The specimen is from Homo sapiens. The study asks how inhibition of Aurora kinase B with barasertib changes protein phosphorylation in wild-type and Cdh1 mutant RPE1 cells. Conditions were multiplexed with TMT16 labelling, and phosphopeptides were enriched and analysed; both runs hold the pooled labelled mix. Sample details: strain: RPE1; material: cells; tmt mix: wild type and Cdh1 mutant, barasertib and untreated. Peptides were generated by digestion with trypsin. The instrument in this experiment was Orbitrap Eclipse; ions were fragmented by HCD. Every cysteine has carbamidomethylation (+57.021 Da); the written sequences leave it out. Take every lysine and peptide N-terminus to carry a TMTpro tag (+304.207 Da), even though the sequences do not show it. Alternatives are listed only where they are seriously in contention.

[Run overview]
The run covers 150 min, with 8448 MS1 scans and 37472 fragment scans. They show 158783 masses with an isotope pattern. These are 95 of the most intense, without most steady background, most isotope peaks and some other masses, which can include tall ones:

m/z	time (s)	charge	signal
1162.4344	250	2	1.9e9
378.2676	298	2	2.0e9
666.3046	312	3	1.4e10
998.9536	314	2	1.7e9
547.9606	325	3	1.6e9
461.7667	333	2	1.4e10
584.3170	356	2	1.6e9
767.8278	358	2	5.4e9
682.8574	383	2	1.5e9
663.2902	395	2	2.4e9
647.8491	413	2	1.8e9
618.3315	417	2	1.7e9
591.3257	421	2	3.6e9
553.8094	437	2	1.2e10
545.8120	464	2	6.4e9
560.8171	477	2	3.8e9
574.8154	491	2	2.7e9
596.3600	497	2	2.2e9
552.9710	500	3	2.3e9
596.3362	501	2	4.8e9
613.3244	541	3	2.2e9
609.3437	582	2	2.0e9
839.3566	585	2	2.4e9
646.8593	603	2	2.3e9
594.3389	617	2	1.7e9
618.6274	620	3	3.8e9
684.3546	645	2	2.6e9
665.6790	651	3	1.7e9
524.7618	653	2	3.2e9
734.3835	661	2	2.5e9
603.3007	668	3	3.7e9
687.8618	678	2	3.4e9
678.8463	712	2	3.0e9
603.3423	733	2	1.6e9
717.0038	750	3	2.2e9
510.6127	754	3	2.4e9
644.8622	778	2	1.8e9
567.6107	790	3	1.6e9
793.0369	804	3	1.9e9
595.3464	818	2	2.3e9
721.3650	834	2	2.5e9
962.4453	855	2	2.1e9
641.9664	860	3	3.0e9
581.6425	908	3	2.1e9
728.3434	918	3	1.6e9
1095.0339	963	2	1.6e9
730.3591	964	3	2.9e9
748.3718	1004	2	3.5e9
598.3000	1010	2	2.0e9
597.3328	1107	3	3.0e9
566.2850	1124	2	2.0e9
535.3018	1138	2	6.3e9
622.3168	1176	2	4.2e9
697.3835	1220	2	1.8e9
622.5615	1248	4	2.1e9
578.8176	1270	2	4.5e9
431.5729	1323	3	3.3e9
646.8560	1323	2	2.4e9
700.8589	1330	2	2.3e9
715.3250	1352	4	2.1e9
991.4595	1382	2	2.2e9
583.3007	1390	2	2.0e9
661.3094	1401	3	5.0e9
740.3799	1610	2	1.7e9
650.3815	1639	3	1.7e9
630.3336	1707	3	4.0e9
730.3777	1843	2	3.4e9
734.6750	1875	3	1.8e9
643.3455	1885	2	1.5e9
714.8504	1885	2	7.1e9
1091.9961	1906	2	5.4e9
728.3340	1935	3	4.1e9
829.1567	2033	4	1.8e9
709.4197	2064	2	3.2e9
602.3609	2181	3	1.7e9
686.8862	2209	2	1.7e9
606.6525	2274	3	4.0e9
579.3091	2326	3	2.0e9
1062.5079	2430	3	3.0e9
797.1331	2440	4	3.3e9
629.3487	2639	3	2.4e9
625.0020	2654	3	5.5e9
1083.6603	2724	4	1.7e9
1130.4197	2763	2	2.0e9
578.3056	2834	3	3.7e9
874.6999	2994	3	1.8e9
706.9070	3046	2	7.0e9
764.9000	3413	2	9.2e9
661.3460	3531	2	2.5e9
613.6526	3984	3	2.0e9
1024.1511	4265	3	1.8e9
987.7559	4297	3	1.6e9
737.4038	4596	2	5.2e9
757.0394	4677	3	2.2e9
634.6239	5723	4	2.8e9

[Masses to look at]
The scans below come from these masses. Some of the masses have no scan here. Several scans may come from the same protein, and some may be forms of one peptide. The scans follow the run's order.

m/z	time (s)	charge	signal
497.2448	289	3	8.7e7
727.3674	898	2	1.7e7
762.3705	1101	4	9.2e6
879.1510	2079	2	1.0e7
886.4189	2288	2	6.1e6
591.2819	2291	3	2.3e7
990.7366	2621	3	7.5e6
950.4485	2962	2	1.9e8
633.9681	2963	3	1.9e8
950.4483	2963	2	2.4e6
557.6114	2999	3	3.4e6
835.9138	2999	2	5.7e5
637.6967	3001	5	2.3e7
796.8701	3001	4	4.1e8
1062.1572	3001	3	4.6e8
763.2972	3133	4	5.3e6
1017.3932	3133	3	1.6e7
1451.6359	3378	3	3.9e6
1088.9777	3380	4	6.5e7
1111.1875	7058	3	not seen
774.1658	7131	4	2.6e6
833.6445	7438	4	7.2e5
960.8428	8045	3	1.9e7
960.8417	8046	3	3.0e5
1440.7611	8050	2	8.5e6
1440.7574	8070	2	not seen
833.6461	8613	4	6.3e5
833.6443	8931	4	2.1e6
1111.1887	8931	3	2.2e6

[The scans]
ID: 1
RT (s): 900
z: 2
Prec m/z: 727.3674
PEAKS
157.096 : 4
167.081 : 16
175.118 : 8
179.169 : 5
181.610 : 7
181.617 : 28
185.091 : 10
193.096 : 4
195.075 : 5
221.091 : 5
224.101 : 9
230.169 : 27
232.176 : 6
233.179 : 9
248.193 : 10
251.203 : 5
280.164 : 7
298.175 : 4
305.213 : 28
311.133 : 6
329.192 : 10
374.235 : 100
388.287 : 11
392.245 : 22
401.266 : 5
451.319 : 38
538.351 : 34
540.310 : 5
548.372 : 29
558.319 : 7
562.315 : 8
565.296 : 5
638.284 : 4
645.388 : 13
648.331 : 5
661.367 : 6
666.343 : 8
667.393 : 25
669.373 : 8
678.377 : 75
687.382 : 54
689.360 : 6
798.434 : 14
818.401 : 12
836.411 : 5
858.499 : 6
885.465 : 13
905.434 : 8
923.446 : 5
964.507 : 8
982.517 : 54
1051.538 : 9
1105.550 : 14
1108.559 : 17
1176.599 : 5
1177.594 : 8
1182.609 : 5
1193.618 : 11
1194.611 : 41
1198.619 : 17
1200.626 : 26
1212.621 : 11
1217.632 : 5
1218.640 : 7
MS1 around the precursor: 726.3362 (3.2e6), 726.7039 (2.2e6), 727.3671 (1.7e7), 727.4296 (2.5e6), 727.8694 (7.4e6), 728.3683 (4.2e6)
What each peak is: 451.319 y1; 538.351 y2; 667.393 y3; 798.434 y4; 885.465 y5; 982.517 y6; 964.507 y6-H2O; 558.319 b3-H3PO4; 638.284 b3-H2O; 689.360 b4-H3PO4; 818.401 b5-H3PO4; 905.434 b6-H3PO4; 678.377 parent-H3PO4^2+; 305.213 tag ion
Shortlist: {"S[+79.9663]PSMESK": "99%"}

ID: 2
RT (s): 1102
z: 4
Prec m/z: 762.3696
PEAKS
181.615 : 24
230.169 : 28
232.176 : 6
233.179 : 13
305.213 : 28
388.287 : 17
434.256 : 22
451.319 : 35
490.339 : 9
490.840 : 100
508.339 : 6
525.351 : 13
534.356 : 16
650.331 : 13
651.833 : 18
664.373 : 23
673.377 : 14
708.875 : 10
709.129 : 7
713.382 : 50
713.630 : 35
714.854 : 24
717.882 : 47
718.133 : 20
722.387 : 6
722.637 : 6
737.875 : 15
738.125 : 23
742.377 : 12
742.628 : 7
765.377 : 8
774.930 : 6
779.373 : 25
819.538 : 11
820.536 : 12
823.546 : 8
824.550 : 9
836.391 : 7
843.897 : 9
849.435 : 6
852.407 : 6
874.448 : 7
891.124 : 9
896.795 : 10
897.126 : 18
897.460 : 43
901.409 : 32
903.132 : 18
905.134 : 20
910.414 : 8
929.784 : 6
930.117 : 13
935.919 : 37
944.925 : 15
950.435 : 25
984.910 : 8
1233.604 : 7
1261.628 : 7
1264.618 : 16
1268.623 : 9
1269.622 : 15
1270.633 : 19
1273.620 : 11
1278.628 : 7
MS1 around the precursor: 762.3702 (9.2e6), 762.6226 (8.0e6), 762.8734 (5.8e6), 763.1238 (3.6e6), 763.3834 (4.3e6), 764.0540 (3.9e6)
What each peak is: 451.319 y1; 490.840 y3^2+; 434.256 b1; 650.331 b3; 779.373 b4; 836.391 b5; 950.435 b6; 651.833 b9^2+; 525.351 y4-H3PO4^2+; 714.854 b11-H3PO4^2+; 843.897 b13-H3PO4^2+; 901.409 b14-H3PO4^2+; 984.910 b15-H3PO4^2+; 737.875 parent-H3PO4^4+; 305.213 tag ion; 738.125 parent-H3PO4^4+ M+1
Shortlist: {"ESEEGNPVRGS[+79.9663]EEDS[+79.9663]PKK": "99%"}

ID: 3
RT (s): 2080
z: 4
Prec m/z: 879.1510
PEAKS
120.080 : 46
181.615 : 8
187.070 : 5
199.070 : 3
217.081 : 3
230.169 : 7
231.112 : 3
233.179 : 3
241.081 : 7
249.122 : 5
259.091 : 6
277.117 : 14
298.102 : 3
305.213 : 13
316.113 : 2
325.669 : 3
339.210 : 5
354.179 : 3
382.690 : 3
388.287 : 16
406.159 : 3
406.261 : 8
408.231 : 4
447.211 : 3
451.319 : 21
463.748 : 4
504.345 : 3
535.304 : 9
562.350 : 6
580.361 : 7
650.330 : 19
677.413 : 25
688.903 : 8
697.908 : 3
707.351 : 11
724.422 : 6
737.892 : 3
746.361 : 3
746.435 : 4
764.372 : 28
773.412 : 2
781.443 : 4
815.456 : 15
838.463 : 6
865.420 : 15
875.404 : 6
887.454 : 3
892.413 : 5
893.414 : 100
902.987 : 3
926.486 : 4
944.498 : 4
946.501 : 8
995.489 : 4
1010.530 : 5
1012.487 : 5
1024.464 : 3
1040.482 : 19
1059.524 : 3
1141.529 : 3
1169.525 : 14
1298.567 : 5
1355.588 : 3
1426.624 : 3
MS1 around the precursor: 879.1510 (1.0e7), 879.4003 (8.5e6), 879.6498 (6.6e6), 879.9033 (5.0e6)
What each peak is: 451.319 y1; 580.361 y2; 677.413 y3; 339.210 y3^2+; 406.261 b1; 535.304 b2; 650.330 b3; 707.351 b4; 764.372 b5; 893.414 b6; 1040.482 b7; 1169.525 b8; 1298.567 b9; 1355.588 b10; 1426.624 b11; 562.350 y2-H2O; 746.435 y4-H3PO4; 737.892 y7-H3PO4^2+; 773.412 y8-H3PO4^2+; 887.454 y10-H3PO4^2+; 995.489 y12-H3PO4^2+; 1059.524 y14-H3PO4^2+; 746.361 b5-H2O; 875.404 b6-H2O; 865.420 a6; 1012.487 a7; 1141.529 a8; 187.070 int. GE; 199.070 int. SE-H2O; 217.081 int. SE; 241.081 int. EE-H2O; 249.122 int. EF-CO; 259.091 int. EE; 277.117 int. EF; 298.102 int. EEG-H2O; 316.113 int. EEG; 406.159 int. EFE; 504.345 int. AK; 120.080 imm. F; 305.213 tag ion
Shortlist: {"TEDGGEFEEGASENNAKES[+79.9663]S[+79.9663]PEK": "95%"}

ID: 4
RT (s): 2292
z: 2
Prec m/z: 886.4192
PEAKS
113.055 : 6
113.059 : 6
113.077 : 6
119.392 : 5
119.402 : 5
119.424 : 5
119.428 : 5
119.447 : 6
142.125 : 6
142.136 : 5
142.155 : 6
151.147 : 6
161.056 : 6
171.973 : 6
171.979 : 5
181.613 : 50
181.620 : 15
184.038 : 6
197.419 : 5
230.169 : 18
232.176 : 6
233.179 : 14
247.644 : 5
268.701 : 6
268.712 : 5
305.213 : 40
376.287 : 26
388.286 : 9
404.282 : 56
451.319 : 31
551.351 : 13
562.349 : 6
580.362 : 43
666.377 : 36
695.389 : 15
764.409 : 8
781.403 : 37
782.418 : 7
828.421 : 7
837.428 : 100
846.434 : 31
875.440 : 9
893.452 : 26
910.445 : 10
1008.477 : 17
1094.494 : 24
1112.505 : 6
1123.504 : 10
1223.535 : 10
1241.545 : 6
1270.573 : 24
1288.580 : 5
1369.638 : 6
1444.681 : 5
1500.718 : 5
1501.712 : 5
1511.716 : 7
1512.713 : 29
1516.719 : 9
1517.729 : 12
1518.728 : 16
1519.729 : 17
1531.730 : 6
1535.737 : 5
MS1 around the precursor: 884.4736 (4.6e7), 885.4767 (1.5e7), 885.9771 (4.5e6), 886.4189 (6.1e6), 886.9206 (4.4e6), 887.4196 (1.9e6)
What each peak is: 451.319 y1; 580.362 y2; 695.389 y3; 404.282 b1; 551.351 b2; 666.377 b3; 781.403 b4; 910.445 b5; 562.349 y2-H2O; 764.409 y4-H3PO4; 893.452 y5-H3PO4; 1008.477 y6-H3PO4; 1123.504 y7-H3PO4; 1270.573 y8-H3PO4; 1094.494 b7-H3PO4; 1223.535 b8-H3PO4; 376.287 a1; 837.428 parent-H3PO4^2+; 305.213 tag ion
Shortlist: {"VFDDES[+79.9663]DEK": "99%"}

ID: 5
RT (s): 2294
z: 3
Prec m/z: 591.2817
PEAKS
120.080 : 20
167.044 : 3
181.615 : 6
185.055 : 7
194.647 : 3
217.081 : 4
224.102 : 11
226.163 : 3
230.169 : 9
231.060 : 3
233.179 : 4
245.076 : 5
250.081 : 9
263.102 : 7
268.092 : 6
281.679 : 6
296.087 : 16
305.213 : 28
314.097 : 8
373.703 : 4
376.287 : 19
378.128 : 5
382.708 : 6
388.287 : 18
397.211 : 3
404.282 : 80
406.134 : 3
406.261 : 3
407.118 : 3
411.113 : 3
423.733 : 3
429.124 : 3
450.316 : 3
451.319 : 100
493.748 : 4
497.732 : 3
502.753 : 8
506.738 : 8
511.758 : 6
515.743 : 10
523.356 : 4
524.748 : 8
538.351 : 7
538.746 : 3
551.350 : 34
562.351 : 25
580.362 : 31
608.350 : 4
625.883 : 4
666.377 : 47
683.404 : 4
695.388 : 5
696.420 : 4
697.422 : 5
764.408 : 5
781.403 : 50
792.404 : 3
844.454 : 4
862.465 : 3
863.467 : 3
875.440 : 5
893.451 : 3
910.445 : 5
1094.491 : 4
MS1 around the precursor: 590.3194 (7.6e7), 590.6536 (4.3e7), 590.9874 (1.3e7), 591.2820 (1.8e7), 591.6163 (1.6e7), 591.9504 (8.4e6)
The same neutral mass as scan 4, at another charge and at about the same time. Shared peaks include that scan's b1, b2, b3, b4, b5, y1, y2 and y3.
What each peak is: 451.319 y1; 226.163 y1^2+; 580.362 y2; 695.388 y3; 404.282 b1; 551.350 b2; 666.377 b3; 781.403 b4; 910.445 b5; 562.351 y2-H2O; 281.679 y2-H2O^2+; 764.408 y4-H3PO4; 382.708 y4-H3PO4^2+; 893.451 y5-H3PO4; 1094.491 b7-H3PO4; 376.287 a1; 523.356 a2; 217.081 int. DE-CO; 231.060 int. DD; 245.076 int. DE; 263.102 int. FD; 378.128 int. FDD; 120.080 imm. F; 305.213 tag ion
Shortlist: {"VFDDES[+79.9663]DEK": "99%"}

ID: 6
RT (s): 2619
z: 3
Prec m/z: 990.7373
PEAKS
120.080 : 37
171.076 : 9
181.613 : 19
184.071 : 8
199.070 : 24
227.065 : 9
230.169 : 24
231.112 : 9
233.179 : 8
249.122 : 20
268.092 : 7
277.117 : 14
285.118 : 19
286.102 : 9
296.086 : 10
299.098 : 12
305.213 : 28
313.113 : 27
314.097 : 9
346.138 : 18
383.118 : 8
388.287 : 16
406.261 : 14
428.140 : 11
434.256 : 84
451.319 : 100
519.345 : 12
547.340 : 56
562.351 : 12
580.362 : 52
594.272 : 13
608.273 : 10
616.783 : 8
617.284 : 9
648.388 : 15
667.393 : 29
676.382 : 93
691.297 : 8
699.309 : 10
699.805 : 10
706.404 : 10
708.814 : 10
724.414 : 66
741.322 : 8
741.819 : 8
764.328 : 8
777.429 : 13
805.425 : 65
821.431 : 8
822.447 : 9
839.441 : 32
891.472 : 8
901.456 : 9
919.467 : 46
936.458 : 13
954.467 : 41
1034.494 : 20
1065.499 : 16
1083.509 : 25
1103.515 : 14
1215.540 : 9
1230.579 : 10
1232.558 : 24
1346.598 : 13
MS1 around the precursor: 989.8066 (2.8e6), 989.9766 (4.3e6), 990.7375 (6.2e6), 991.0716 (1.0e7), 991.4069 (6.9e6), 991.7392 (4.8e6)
What each peak is: 451.319 y1; 580.362 y2; 667.393 y3; 724.414 y4; 839.441 y5; 954.467 y6; 1083.509 y7; 1230.579 y8; 434.256 b1; 547.340 b2; 676.382 b3; 805.425 b4; 919.467 b5; 1034.494 b6; 562.351 y2-H2O; 706.404 y4-H2O; 821.431 y5-H2O; 936.458 y6-H2O; 1065.499 y7-H2O; 901.456 b5-H2O; 1103.515 b7-H3PO4; 1232.558 b8-H3PO4; 1346.598 b9-H3PO4; 406.261 a1; 519.345 a2; 648.388 a3; 777.429 a4; 891.472 a5; 249.122 int. EF-CO; 277.117 int. EF; 120.080 imm. F; 305.213 tag ion
Shortlist: {"ELEENDS[+79.9663]ENS[+79.9663]EFEDDGSEK": "99%"}

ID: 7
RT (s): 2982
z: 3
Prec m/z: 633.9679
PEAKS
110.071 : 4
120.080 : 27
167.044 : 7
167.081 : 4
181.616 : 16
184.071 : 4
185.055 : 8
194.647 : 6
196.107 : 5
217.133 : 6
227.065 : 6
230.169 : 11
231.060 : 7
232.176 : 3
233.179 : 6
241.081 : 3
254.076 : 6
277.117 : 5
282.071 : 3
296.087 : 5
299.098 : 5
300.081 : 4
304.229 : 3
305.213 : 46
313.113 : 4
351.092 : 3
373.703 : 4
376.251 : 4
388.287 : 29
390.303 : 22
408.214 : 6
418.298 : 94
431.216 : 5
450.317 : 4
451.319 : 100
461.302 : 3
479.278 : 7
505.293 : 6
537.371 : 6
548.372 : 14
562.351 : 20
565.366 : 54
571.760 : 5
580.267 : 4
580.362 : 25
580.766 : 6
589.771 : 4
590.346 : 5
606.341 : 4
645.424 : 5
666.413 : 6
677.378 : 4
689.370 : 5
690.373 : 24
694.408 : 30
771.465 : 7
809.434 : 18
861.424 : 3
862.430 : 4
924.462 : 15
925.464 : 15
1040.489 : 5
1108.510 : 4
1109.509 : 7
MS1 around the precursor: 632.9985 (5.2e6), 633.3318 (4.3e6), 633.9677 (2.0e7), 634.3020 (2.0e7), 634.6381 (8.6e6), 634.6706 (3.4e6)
What each peak is: 451.319 y1; 580.362 y2; 418.298 b1; 565.366 b2; 694.408 b3; 809.434 b4; 924.462 b5; 562.351 y2-H2O; 677.378 y3-NH3; 1108.510 b7-H3PO4; 390.303 a1; 537.371 a2; 666.413 a3; 231.060 int. DD; 277.117 int. FE; 120.080 imm. F; 305.213 tag ion; 925.464 b5 M+1
Shortlist: {"LFEDDDS[+79.9663]NEK": "99%"}

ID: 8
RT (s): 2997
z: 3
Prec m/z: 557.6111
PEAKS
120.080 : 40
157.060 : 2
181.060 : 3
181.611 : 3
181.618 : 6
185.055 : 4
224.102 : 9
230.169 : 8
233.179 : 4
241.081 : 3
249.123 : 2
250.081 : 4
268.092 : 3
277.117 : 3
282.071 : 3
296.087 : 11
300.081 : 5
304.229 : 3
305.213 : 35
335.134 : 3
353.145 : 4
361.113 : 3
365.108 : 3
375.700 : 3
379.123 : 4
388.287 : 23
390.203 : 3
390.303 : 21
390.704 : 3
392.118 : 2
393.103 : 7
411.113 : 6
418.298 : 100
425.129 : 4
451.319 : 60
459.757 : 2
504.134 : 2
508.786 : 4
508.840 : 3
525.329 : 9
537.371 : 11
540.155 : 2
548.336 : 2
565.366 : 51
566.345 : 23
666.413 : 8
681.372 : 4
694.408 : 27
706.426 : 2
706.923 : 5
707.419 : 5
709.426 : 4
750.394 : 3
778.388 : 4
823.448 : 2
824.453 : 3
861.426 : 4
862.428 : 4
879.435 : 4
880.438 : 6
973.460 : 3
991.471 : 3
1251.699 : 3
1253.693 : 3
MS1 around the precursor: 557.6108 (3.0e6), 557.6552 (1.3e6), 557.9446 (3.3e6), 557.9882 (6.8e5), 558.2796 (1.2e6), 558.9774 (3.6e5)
What each peak is: 451.319 y1; 566.345 y2; 681.372 y3; 418.298 b1; 565.366 b2; 694.408 b3; 823.448 b4; 548.336 y2-H2O; 750.394 y4-H3PO4; 375.700 y4-H3PO4^2+; 879.435 y5-H3PO4; 390.303 a1; 537.371 a2; 666.413 a3; 249.123 int. FE-CO; 277.117 int. FE; 120.080 imm. F; 305.213 tag ion
Shortlist: {"LFEES[+79.9663]DDK": "99%"}

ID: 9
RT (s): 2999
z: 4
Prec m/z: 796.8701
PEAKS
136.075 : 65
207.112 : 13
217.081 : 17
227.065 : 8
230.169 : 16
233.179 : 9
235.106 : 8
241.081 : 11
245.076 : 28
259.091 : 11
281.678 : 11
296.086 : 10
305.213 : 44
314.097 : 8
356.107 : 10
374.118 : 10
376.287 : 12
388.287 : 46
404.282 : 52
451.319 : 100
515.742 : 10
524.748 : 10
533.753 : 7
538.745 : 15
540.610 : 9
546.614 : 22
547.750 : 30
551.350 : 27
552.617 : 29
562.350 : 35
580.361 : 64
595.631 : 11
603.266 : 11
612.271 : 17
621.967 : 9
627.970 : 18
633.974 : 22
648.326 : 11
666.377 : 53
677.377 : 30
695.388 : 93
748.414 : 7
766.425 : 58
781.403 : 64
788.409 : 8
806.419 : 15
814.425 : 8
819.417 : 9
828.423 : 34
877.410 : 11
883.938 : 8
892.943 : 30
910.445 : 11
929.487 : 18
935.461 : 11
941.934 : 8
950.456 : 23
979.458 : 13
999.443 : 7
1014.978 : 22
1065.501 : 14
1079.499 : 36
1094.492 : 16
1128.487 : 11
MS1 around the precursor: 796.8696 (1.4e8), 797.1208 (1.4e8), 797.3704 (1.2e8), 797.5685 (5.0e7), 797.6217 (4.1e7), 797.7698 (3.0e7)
Compared with scan 4, this peptide measures about 1412.63 Da heavier. Shared peaks include scan 4's b1, b2, b3, b4, b5, y1, y2 and y3.
What each peak is: 451.319 y1; 580.361 y2; 695.388 y3; 766.425 y4; 929.487 y5; 404.282 b1; 551.350 b2; 666.377 b3; 781.403 b4; 910.445 b5; 877.410 b9^2+; 941.934 b10^2+; 999.443 b11^2+; 1128.487 b13^2+; 562.350 y2-H2O; 281.678 y2-H2O^2+; 677.377 y3-H2O; 748.414 y4-H2O; 979.458 b6-H3PO4; 1094.492 b7-H3PO4; 828.423 b9-H3PO4^2+; 892.943 b10-H3PO4^2+; 950.456 b11-H3PO4^2+; 1014.978 b12-H3PO4^2+; 1079.499 b13-H3PO4^2+; 376.287 a1; 207.112 int. YA-CO; 217.081 int. DE-CO; 227.065 int. DE-H2O; 235.106 int. YA; 241.081 int. EE-H2O; 245.076 int. DE; 259.091 int. EE; 356.107 int. EDE-H2O; 374.118 int. EDE; 806.419 int. DEKE; 136.075 imm. Y; 305.213 tag ion
Shortlist: {"VFDDES[+79.9663]DEKEDEEYADEK": "99%"}

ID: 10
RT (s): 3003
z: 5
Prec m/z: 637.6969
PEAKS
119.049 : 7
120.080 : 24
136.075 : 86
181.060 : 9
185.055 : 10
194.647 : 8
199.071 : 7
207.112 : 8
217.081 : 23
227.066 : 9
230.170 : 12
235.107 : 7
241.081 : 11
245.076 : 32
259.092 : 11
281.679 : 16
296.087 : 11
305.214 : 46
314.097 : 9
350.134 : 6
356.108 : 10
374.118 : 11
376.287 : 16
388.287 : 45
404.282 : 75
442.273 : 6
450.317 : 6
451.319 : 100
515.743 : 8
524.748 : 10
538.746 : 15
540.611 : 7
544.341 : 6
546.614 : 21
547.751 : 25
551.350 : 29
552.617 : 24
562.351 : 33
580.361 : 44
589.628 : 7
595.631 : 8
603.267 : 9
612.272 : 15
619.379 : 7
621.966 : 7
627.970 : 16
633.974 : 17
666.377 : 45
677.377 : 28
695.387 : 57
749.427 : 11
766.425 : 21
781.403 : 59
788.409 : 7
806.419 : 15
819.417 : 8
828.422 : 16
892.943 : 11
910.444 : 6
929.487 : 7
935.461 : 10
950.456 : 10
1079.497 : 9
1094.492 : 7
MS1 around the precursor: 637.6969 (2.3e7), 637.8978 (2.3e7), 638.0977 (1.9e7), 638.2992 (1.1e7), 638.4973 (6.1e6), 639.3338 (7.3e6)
The same neutral mass as scan 9, in a different charge state and at about the same time. Recurring here: scan 9's b3, b4, b5, y1, y2, y3, y4 and y5.
What each peak is: 451.319 y1; 580.361 y2; 695.387 y3; 766.425 y4; 929.487 y5; 404.282 b1; 551.350 b2; 666.377 b3; 781.403 b4; 910.444 b5; 562.351 y2-H2O; 281.679 y2-H2O^2+; 677.377 y3-H2O; 1094.492 b7-H3PO4; 828.422 b9-H3PO4^2+; 892.943 b10-H3PO4^2+; 950.456 b11-H3PO4^2+; 1079.497 b13-H3PO4^2+; 376.287 a1; 207.112 int. YA-CO; 217.081 int. DE-CO; 227.066 int. DE-H2O; 235.107 int. YA; 241.081 int. EE-H2O; 245.076 int. DE; 259.092 int. EE; 350.134 int. YAD; 356.108 int. EDE-H2O; 374.118 int. EDE; 806.419 int. DEKE; 120.080 imm. F; 136.075 imm. Y; 305.214 tag ion
Shortlist: {"VFDDES[+79.9663]DEKEDEEYADEK": "99%"}

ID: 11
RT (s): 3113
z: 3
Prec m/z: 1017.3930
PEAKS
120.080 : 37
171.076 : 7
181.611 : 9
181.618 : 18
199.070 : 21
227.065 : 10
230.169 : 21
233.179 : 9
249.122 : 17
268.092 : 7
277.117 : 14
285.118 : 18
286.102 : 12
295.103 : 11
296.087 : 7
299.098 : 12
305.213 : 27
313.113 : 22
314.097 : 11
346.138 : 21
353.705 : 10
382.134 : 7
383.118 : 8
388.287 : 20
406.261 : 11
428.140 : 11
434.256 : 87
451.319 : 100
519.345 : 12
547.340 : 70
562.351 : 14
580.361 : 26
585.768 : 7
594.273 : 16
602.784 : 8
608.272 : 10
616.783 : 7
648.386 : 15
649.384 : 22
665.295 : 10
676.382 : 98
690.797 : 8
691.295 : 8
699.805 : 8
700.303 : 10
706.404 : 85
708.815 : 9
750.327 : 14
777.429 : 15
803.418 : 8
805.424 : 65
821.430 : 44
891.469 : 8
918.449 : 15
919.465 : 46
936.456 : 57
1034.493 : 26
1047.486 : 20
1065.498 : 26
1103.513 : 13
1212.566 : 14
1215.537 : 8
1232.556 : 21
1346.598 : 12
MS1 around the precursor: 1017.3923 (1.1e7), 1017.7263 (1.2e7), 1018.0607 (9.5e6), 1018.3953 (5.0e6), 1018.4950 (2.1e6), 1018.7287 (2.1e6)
Relative to scan 6, the neutral mass is about 79.97 Da heavier. The peaks in common include scan 6's b1, b2, b3, b4, b5, b6, y1 and y2.
What each peak is: 451.319 y1; 580.361 y2; 434.256 b1; 547.340 b2; 676.382 b3; 805.424 b4; 919.465 b5; 1034.493 b6; 562.351 y2-H2O; 649.384 y3-H3PO4; 706.404 y4-H3PO4; 353.705 y4-H3PO4^2+; 821.430 y5-H3PO4; 936.456 y6-H3PO4; 1065.498 y7-H3PO4; 1212.566 y8-H3PO4; 1103.513 b7-H3PO4; 1232.556 b8-H3PO4; 1346.598 b9-H3PO4; 406.261 a1; 519.345 a2; 648.386 a3; 777.429 a4; 891.469 a5; 249.122 int. EF-CO; 277.117 int. EF; 120.080 imm. F; 305.213 tag ion
Shortlist: {"ELEENDS[+79.9663]ENS[+79.9663]EFEDDGS[+79.9663]EK": "98%"}

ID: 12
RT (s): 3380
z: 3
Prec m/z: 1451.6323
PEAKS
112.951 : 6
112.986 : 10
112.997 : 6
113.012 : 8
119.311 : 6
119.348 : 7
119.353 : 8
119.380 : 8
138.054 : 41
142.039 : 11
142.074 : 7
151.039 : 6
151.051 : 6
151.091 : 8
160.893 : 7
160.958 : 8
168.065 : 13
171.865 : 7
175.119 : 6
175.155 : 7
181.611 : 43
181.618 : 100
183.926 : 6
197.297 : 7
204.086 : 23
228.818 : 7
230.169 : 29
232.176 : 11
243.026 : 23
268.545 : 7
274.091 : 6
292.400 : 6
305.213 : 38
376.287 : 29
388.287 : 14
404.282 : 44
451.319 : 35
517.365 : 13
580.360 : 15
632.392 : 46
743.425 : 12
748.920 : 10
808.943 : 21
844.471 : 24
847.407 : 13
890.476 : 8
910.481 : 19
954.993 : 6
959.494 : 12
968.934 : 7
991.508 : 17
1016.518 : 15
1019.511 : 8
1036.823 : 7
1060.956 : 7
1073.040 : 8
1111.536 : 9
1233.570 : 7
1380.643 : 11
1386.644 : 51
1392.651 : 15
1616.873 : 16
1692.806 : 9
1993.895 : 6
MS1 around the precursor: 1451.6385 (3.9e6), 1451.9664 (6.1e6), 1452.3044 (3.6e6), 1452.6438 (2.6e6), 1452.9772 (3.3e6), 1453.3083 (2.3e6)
What each peak is: 451.319 y1; 580.360 y2; 743.425 y3; 844.471 y4; 959.494 y5; 404.282 b1; 517.365 b2; 632.392 b3; 890.476 b5; 1016.518 b7-H3PO4; 1692.806 b12-H3PO4; 968.934 b14-H3PO4^2+; 376.287 a1; 305.213 tag ion
Shortlist: {"VLDEEGS[+79.9663]EREFDEDS[+79.9663]DEKEEEEDTYEK": "90%"}

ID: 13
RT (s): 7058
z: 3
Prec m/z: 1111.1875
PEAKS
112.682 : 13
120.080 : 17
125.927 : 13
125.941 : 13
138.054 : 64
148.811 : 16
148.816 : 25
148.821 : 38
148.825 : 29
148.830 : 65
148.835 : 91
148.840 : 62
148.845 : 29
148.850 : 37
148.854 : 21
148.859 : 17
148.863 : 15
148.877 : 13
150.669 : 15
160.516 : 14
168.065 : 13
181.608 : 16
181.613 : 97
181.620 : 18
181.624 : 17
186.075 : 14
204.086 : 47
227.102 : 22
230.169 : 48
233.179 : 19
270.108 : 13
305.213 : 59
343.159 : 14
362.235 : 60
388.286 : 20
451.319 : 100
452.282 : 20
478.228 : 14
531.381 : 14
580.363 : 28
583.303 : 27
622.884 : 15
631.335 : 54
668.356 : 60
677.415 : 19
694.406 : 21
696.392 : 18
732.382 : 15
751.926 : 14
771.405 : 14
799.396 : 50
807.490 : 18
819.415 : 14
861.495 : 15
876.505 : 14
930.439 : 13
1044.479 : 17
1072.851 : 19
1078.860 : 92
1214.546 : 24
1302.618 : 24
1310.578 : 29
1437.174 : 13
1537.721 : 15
What each peak is: 451.319 y1; 580.363 y2; 694.406 y3; 807.490 y4; 362.235 b1; 631.335 b4; 732.382 b5; 819.415 b6; 1310.578 b10; 876.505 y5-H3PO4; 622.884 y8-H3PO4^2+; 751.926 y10-H3PO4^2+; 270.108 int. PGD; 120.080 imm. F; 305.213 tag ion
Shortlist: {"GPGDTSNFDDYEEEEIRVS[+79.9663]INEK": "98%"}

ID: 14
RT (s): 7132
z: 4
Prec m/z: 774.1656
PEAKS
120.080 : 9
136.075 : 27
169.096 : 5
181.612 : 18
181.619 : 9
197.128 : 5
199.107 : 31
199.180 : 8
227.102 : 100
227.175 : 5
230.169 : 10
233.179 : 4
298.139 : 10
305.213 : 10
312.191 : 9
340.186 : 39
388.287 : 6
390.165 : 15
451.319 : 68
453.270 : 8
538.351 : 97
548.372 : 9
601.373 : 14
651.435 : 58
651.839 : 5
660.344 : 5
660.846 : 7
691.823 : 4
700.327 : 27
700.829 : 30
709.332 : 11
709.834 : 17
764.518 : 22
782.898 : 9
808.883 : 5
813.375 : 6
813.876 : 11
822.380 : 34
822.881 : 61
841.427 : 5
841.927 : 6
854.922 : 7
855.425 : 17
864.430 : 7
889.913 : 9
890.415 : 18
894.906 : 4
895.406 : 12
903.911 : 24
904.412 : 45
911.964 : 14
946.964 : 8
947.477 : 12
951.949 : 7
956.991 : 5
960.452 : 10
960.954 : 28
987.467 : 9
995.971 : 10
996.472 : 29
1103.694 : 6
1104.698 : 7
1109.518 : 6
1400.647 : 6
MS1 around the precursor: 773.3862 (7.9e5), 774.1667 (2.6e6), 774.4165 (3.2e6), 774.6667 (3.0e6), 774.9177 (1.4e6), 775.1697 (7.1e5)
What each peak is: 451.319 y1; 538.351 y2; 651.435 y3; 764.518 y4; 1103.694 y7; 709.332 b9^2+; 822.380 b11^2+; 903.911 b12^2+; 960.452 b13^2+; 995.971 b14^2+; 601.373 b3-H2O; 660.344 b9-H3PO4^2+; 700.327 b9-H2O^2+; 813.375 b11-H2O^2+; 854.922 b12-H3PO4^2+; 894.906 b12-H2O^2+; 895.406 b12-NH3^2+; 951.949 b13-NH3^2+; 987.467 b14-NH3^2+; 169.096 int. AP; 199.107 int. PE-CO; 199.180 int. II-CO; 227.102 int. PE; 227.175 int. II; 298.139 int. APE; 340.186 int. PEI; 390.165 int. PEY; 453.270 int. PEII; 136.075 imm. Y; 305.213 tag ion; 660.846 b9-H3PO4^2+ M+1; 700.829 b9-H2O^2+ M+1; 709.834 b9^2+ M+1; 813.876 b11-H2O^2+ M+1; 822.881 b11^2+ M+1; 904.412 b12^2+ M+1; 1104.698 y7 M+1
Shortlist: {"GRTWTLCGT[+79.9663]PEYLAPEIILSK": "60%", "GRTWT[+79.9663]LCGTPEYLAPEIILSK": "25%", "GRT[+79.9663]WTLCGTPEYLAPEIILSK": "5%"}
Too few site-determining ions to place the modification firmly.

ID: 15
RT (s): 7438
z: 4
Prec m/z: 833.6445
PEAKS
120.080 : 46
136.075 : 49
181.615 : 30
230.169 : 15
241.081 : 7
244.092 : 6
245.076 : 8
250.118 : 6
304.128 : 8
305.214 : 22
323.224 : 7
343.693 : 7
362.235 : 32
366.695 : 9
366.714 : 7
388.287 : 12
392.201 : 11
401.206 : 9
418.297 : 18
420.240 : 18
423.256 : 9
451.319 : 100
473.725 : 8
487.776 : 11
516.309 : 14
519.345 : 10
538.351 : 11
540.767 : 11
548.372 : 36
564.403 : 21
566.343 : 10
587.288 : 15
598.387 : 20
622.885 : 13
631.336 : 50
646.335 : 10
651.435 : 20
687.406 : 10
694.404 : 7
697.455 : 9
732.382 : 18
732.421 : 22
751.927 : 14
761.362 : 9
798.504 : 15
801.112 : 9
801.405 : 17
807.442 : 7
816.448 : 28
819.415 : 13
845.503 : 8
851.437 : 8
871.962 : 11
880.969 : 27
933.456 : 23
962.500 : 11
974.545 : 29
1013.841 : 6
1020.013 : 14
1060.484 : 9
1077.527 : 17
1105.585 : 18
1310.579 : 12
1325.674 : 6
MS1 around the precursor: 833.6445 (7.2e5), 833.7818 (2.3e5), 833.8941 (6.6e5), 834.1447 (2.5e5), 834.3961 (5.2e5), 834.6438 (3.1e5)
Same neutral mass as scan 13, in a different charge state, but 6 min later. The peaks in common include that scan's b1, b4, b5, b6, b10, y1 and y3.
What each peak is: 451.319 y1; 694.404 y3; 362.235 b1; 516.309 b3; 631.336 b4; 732.382 b5; 819.415 b6; 933.456 b7; 1310.579 b10; 566.343 y7-H3PO4^2+; 622.885 y8-H3PO4^2+; 687.406 y9-H3PO4^2+; 751.927 y10-H3PO4^2+; 816.448 y11-H3PO4^2+; 880.969 y12-H3PO4^2+; 962.500 y13-H3PO4^2+; 1020.013 y14-H3PO4^2+; 1060.484 y14-NH3^2+; 1077.527 y15-H3PO4^2+; 801.405 b6-H2O; 244.092 int. NE; 120.080 imm. F; 136.075 imm. Y; 305.214 tag ion
Shortlist: {"GPGDTSNFDDYEEEEIRVS[+79.9663]INEK": "99%"}

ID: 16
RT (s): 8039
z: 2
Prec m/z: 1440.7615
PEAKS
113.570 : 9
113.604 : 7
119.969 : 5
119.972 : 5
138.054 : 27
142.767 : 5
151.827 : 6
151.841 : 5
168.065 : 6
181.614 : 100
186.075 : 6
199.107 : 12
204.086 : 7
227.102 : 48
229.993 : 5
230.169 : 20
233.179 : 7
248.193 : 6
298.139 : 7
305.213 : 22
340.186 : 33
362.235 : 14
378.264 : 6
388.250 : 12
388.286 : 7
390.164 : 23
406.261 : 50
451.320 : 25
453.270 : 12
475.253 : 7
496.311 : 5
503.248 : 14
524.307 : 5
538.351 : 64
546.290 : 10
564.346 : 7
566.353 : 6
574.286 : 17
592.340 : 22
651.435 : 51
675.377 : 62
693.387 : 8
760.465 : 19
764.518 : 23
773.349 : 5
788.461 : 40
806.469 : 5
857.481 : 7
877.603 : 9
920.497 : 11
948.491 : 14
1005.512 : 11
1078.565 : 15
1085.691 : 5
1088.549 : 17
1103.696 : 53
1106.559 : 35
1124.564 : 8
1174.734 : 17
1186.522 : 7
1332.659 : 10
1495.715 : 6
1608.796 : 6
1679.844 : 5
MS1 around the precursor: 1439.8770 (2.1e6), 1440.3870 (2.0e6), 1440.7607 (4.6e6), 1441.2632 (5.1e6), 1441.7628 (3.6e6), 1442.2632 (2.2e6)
What each peak is: 451.320 y1; 538.351 y2; 651.435 y3; 764.518 y4; 877.603 y5; 1103.696 y7; 1174.734 y8; 406.261 b1; 592.340 b2; 773.349 b3; 1085.691 y7-H2O; 675.377 b3-H3PO4; 788.461 b4-H3PO4; 948.491 b5-H3PO4; 1005.512 b6-H3PO4; 1106.559 b7-H3PO4; 1186.522 b7-H2O; 1332.659 b9-H3PO4; 1495.715 b10-H3PO4; 1608.796 b11-H3PO4; 1679.844 b12-H3PO4; 378.264 a1; 564.346 a2; 199.107 int. TP; 227.102 int. PE; 298.139 int. APE; 340.186 int. PEI; 390.164 int. PEY; 453.270 int. PEII; 503.248 int. PEYL; 566.353 int. PEIIL; 574.286 int. PEYLA; 305.213 tag ion
Shortlist: {"TWT[+79.9663]LCGTPEYLAPEIILSK": "95%"}

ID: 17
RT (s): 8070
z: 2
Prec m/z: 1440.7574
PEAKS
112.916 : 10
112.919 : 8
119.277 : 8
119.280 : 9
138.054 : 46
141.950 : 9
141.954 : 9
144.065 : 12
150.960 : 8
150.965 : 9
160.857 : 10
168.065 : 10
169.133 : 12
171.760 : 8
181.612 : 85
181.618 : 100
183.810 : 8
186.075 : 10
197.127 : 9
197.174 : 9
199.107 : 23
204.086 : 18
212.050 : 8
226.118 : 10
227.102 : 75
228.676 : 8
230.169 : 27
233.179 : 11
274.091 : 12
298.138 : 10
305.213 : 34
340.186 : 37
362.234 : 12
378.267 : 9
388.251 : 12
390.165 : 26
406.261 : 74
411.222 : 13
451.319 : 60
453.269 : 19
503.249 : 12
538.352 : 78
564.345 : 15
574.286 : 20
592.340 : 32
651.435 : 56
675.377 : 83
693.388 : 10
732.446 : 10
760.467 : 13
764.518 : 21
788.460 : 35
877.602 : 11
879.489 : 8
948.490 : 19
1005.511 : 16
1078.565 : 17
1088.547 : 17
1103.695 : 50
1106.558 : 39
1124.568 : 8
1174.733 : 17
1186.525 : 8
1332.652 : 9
The same precursor as scan 16. Shared peaks include scan 16's b2, y1, y2, y3, y4, y5, y7 and y8.
What each peak is: 451.319 y1; 538.352 y2; 651.435 y3; 764.518 y4; 877.602 y5; 1103.695 y7; 1174.733 y8; 406.261 b1; 592.340 b2; 675.377 b3-H3PO4; 788.460 b4-H3PO4; 948.490 b5-H3PO4; 1005.511 b6-H3PO4; 1106.558 b7-H3PO4; 1186.525 b7-H2O; 1332.652 b9-H3PO4; 378.267 a1; 564.345 a2; 199.107 int. TP; 227.102 int. PE; 298.138 int. APE; 340.186 int. PEI; 390.165 int. PEY; 411.222 int. LAPE; 453.269 int. PEII; 503.249 int. PEYL; 574.286 int. PEYLA; 305.213 tag ion
Shortlist: {"TWT[+79.9663]LCGTPEYLAPEIILSK": "98%"}

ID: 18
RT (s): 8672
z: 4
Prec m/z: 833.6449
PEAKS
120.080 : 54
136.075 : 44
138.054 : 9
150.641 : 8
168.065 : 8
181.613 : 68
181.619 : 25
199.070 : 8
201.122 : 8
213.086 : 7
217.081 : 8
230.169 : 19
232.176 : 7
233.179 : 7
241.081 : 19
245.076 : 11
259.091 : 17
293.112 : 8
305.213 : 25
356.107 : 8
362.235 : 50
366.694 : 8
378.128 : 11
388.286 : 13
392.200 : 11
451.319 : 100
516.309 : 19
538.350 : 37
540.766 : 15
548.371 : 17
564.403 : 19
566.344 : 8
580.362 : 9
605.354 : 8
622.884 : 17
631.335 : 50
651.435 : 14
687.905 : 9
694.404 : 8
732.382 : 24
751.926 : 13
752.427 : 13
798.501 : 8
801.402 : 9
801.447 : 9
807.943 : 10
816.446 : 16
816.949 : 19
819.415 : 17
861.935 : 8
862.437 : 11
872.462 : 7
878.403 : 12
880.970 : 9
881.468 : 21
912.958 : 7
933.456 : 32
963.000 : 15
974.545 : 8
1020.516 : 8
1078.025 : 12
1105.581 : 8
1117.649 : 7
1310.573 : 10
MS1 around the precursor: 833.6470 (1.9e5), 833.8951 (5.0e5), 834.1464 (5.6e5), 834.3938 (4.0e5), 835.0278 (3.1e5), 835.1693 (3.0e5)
Same precursor as scan 15, but 21 min later. Shared peaks include that scan's b3, b4, b5, b6, b7, b10, y1 and y3.
What each peak is: 451.319 y1; 580.362 y2; 694.404 y3; 362.235 b1; 516.309 b3; 631.335 b4; 732.382 b5; 819.415 b6; 933.456 b7; 1310.573 b10; 566.344 y7-H3PO4^2+; 622.884 y8-H3PO4^2+; 751.926 y10-H3PO4^2+; 816.446 y11-H3PO4^2+; 880.970 y12-H3PO4^2+; 801.402 b6-H2O; 199.070 int. DT-H2O; 217.081 int. DT; 241.081 int. EE-H2O; 259.091 int. EE; 293.112 int. YE; 378.128 int. FDD; 120.080 imm. F; 136.075 imm. Y; 305.213 tag ion; 752.427 y10-H3PO4^2+ M+1; 816.949 y11-H3PO4^2+ M+1
Shortlist: {"GPGDTSNFDDYEEEEIRVS[+79.9663]INEK": "99%"}

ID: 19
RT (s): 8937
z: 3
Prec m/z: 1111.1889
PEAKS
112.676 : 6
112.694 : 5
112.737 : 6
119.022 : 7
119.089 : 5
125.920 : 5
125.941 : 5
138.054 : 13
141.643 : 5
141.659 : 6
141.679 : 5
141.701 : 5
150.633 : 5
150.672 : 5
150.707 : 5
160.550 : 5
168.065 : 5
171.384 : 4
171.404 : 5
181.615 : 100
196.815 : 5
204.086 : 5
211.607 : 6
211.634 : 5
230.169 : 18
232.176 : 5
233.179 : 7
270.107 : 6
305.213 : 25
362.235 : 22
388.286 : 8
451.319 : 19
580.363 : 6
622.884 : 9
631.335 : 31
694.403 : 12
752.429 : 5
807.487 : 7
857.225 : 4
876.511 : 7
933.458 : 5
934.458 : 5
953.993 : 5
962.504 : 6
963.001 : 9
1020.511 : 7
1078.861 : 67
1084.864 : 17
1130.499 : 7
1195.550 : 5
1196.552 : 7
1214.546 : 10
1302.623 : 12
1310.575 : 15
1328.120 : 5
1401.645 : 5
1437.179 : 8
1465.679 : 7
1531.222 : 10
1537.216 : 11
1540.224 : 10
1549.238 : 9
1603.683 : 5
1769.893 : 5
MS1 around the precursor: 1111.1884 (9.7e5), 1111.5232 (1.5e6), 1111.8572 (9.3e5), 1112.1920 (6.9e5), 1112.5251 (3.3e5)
The same neutral mass as scan 15, at another charge, but 25 min later. Shared peaks include scan 15's b1, b4, b7, b10, y1 and y3.
What each peak is: 451.319 y1; 580.363 y2; 694.403 y3; 807.487 y4; 362.235 b1; 631.335 b4; 933.458 b7; 1195.550 b9; 1310.575 b10; 876.511 y5-H3PO4; 622.884 y8-H3PO4^2+; 962.504 y13-H3PO4^2+; 270.107 int. PGD; 305.213 tag ion; 934.458 b7 M+1; 963.001 y13-H3PO4^2+ M+1; 1196.552 b9 M+1
Shortlist: {"GPGDTSNFDDYEEEEIRVS[+79.9663]INEK": "98%"}

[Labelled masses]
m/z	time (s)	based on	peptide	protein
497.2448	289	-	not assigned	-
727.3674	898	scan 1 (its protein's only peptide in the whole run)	S[+79.9663]PSMESK	KNTC1 (rests on one peptide)
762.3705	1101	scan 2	ESEEGNPVRGS[+79.9663]EEDS[+79.9663]PKK	HTATSF1
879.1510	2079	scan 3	TEDGGEFEEGASENNAKES[+79.9663]S[+79.9663]PEK	HTATSF1
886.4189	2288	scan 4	VFDDES[+79.9663]DEK	HTATSF1
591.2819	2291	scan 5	VFDDES[+79.9663]DEK	HTATSF1
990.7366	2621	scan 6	ELEENDS[+79.9663]ENS[+79.9663]EFEDDGSEK	HTATSF1
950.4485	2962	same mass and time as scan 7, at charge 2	LFEDDDS[+79.9663]NEK	HTATSF1
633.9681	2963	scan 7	LFEDDDS[+79.9663]NEK	HTATSF1
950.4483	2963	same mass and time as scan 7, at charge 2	LFEDDDS[+79.9663]NEK	HTATSF1
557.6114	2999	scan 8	LFEES[+79.9663]DDK	HTATSF1
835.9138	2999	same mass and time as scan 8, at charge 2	LFEES[+79.9663]DDK	HTATSF1
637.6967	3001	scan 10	VFDDES[+79.9663]DEKEDEEYADEK	HTATSF1
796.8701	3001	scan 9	VFDDES[+79.9663]DEKEDEEYADEK	HTATSF1
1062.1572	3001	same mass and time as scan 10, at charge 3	VFDDES[+79.9663]DEKEDEEYADEK	HTATSF1
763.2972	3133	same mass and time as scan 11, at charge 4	ELEENDS[+79.9663]ENS[+79.9663]EFEDDGS[+79.9663]EK	HTATSF1
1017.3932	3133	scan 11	ELEENDS[+79.9663]ENS[+79.9663]EFEDDGS[+79.9663]EK	HTATSF1
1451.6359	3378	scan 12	VLDEEGS[+79.9663]EREFDEDS[+79.9663]DEKEEEEDTYEK	HTATSF1
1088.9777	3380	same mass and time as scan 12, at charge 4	VLDEEGS[+79.9663]EREFDEDS[+79.9663]DEKEEEEDTYEK	HTATSF1
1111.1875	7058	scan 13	GPGDTSNFDDYEEEEIRVS[+79.9663]INEK	PRKACA
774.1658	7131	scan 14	GRTWTLCGT[+79.9663]PEYLAPEIILSK (site uncertain)	PRKACA (or a close relative)
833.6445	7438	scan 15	GPGDTSNFDDYEEEEIRVS[+79.9663]INEK	PRKACA
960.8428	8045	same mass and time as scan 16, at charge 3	TWT[+79.9663]LCGTPEYLAPEIILSK	PRKACA (or a close relative)
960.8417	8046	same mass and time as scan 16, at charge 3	TWT[+79.9663]LCGTPEYLAPEIILSK	PRKACA (or a close relative)
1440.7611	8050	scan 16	TWT[+79.9663]LCGTPEYLAPEIILSK	PRKACA (or a close relative)
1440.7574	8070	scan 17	TWT[+79.9663]LCGTPEYLAPEIILSK	PRKACA (or a close relative)
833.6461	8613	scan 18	GPGDTSNFDDYEEEEIRVS[+79.9663]INEK	PRKACA
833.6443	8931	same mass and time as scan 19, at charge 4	GPGDTSNFDDYEEEEIRVS[+79.9663]INEK	PRKACA
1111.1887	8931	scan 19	GPGDTSNFDDYEEEEIRVS[+79.9663]INEK	PRKACA

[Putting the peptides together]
- Scans 2, 3, 4, 5, 6, 7, 8, 9, 10, 11 and 12: 8 peptides of 17S U2 SnRNP complex component HTATSF1 (HTATSF1, O43719). These scans cover residues 434-456, 484-501, 591-654, 672-679 and 696-705 of its 755 residues.
- Scans 13, 14, 15, 16, 17, 18 and 19: 3 peptides of cAMP-dependent protein kinase catalytic subunit alpha (PRKACA, P17612). These scans cover residues 194-214 and 321-343 of its 351 residues. 2 of the peptides could also come from a close relative.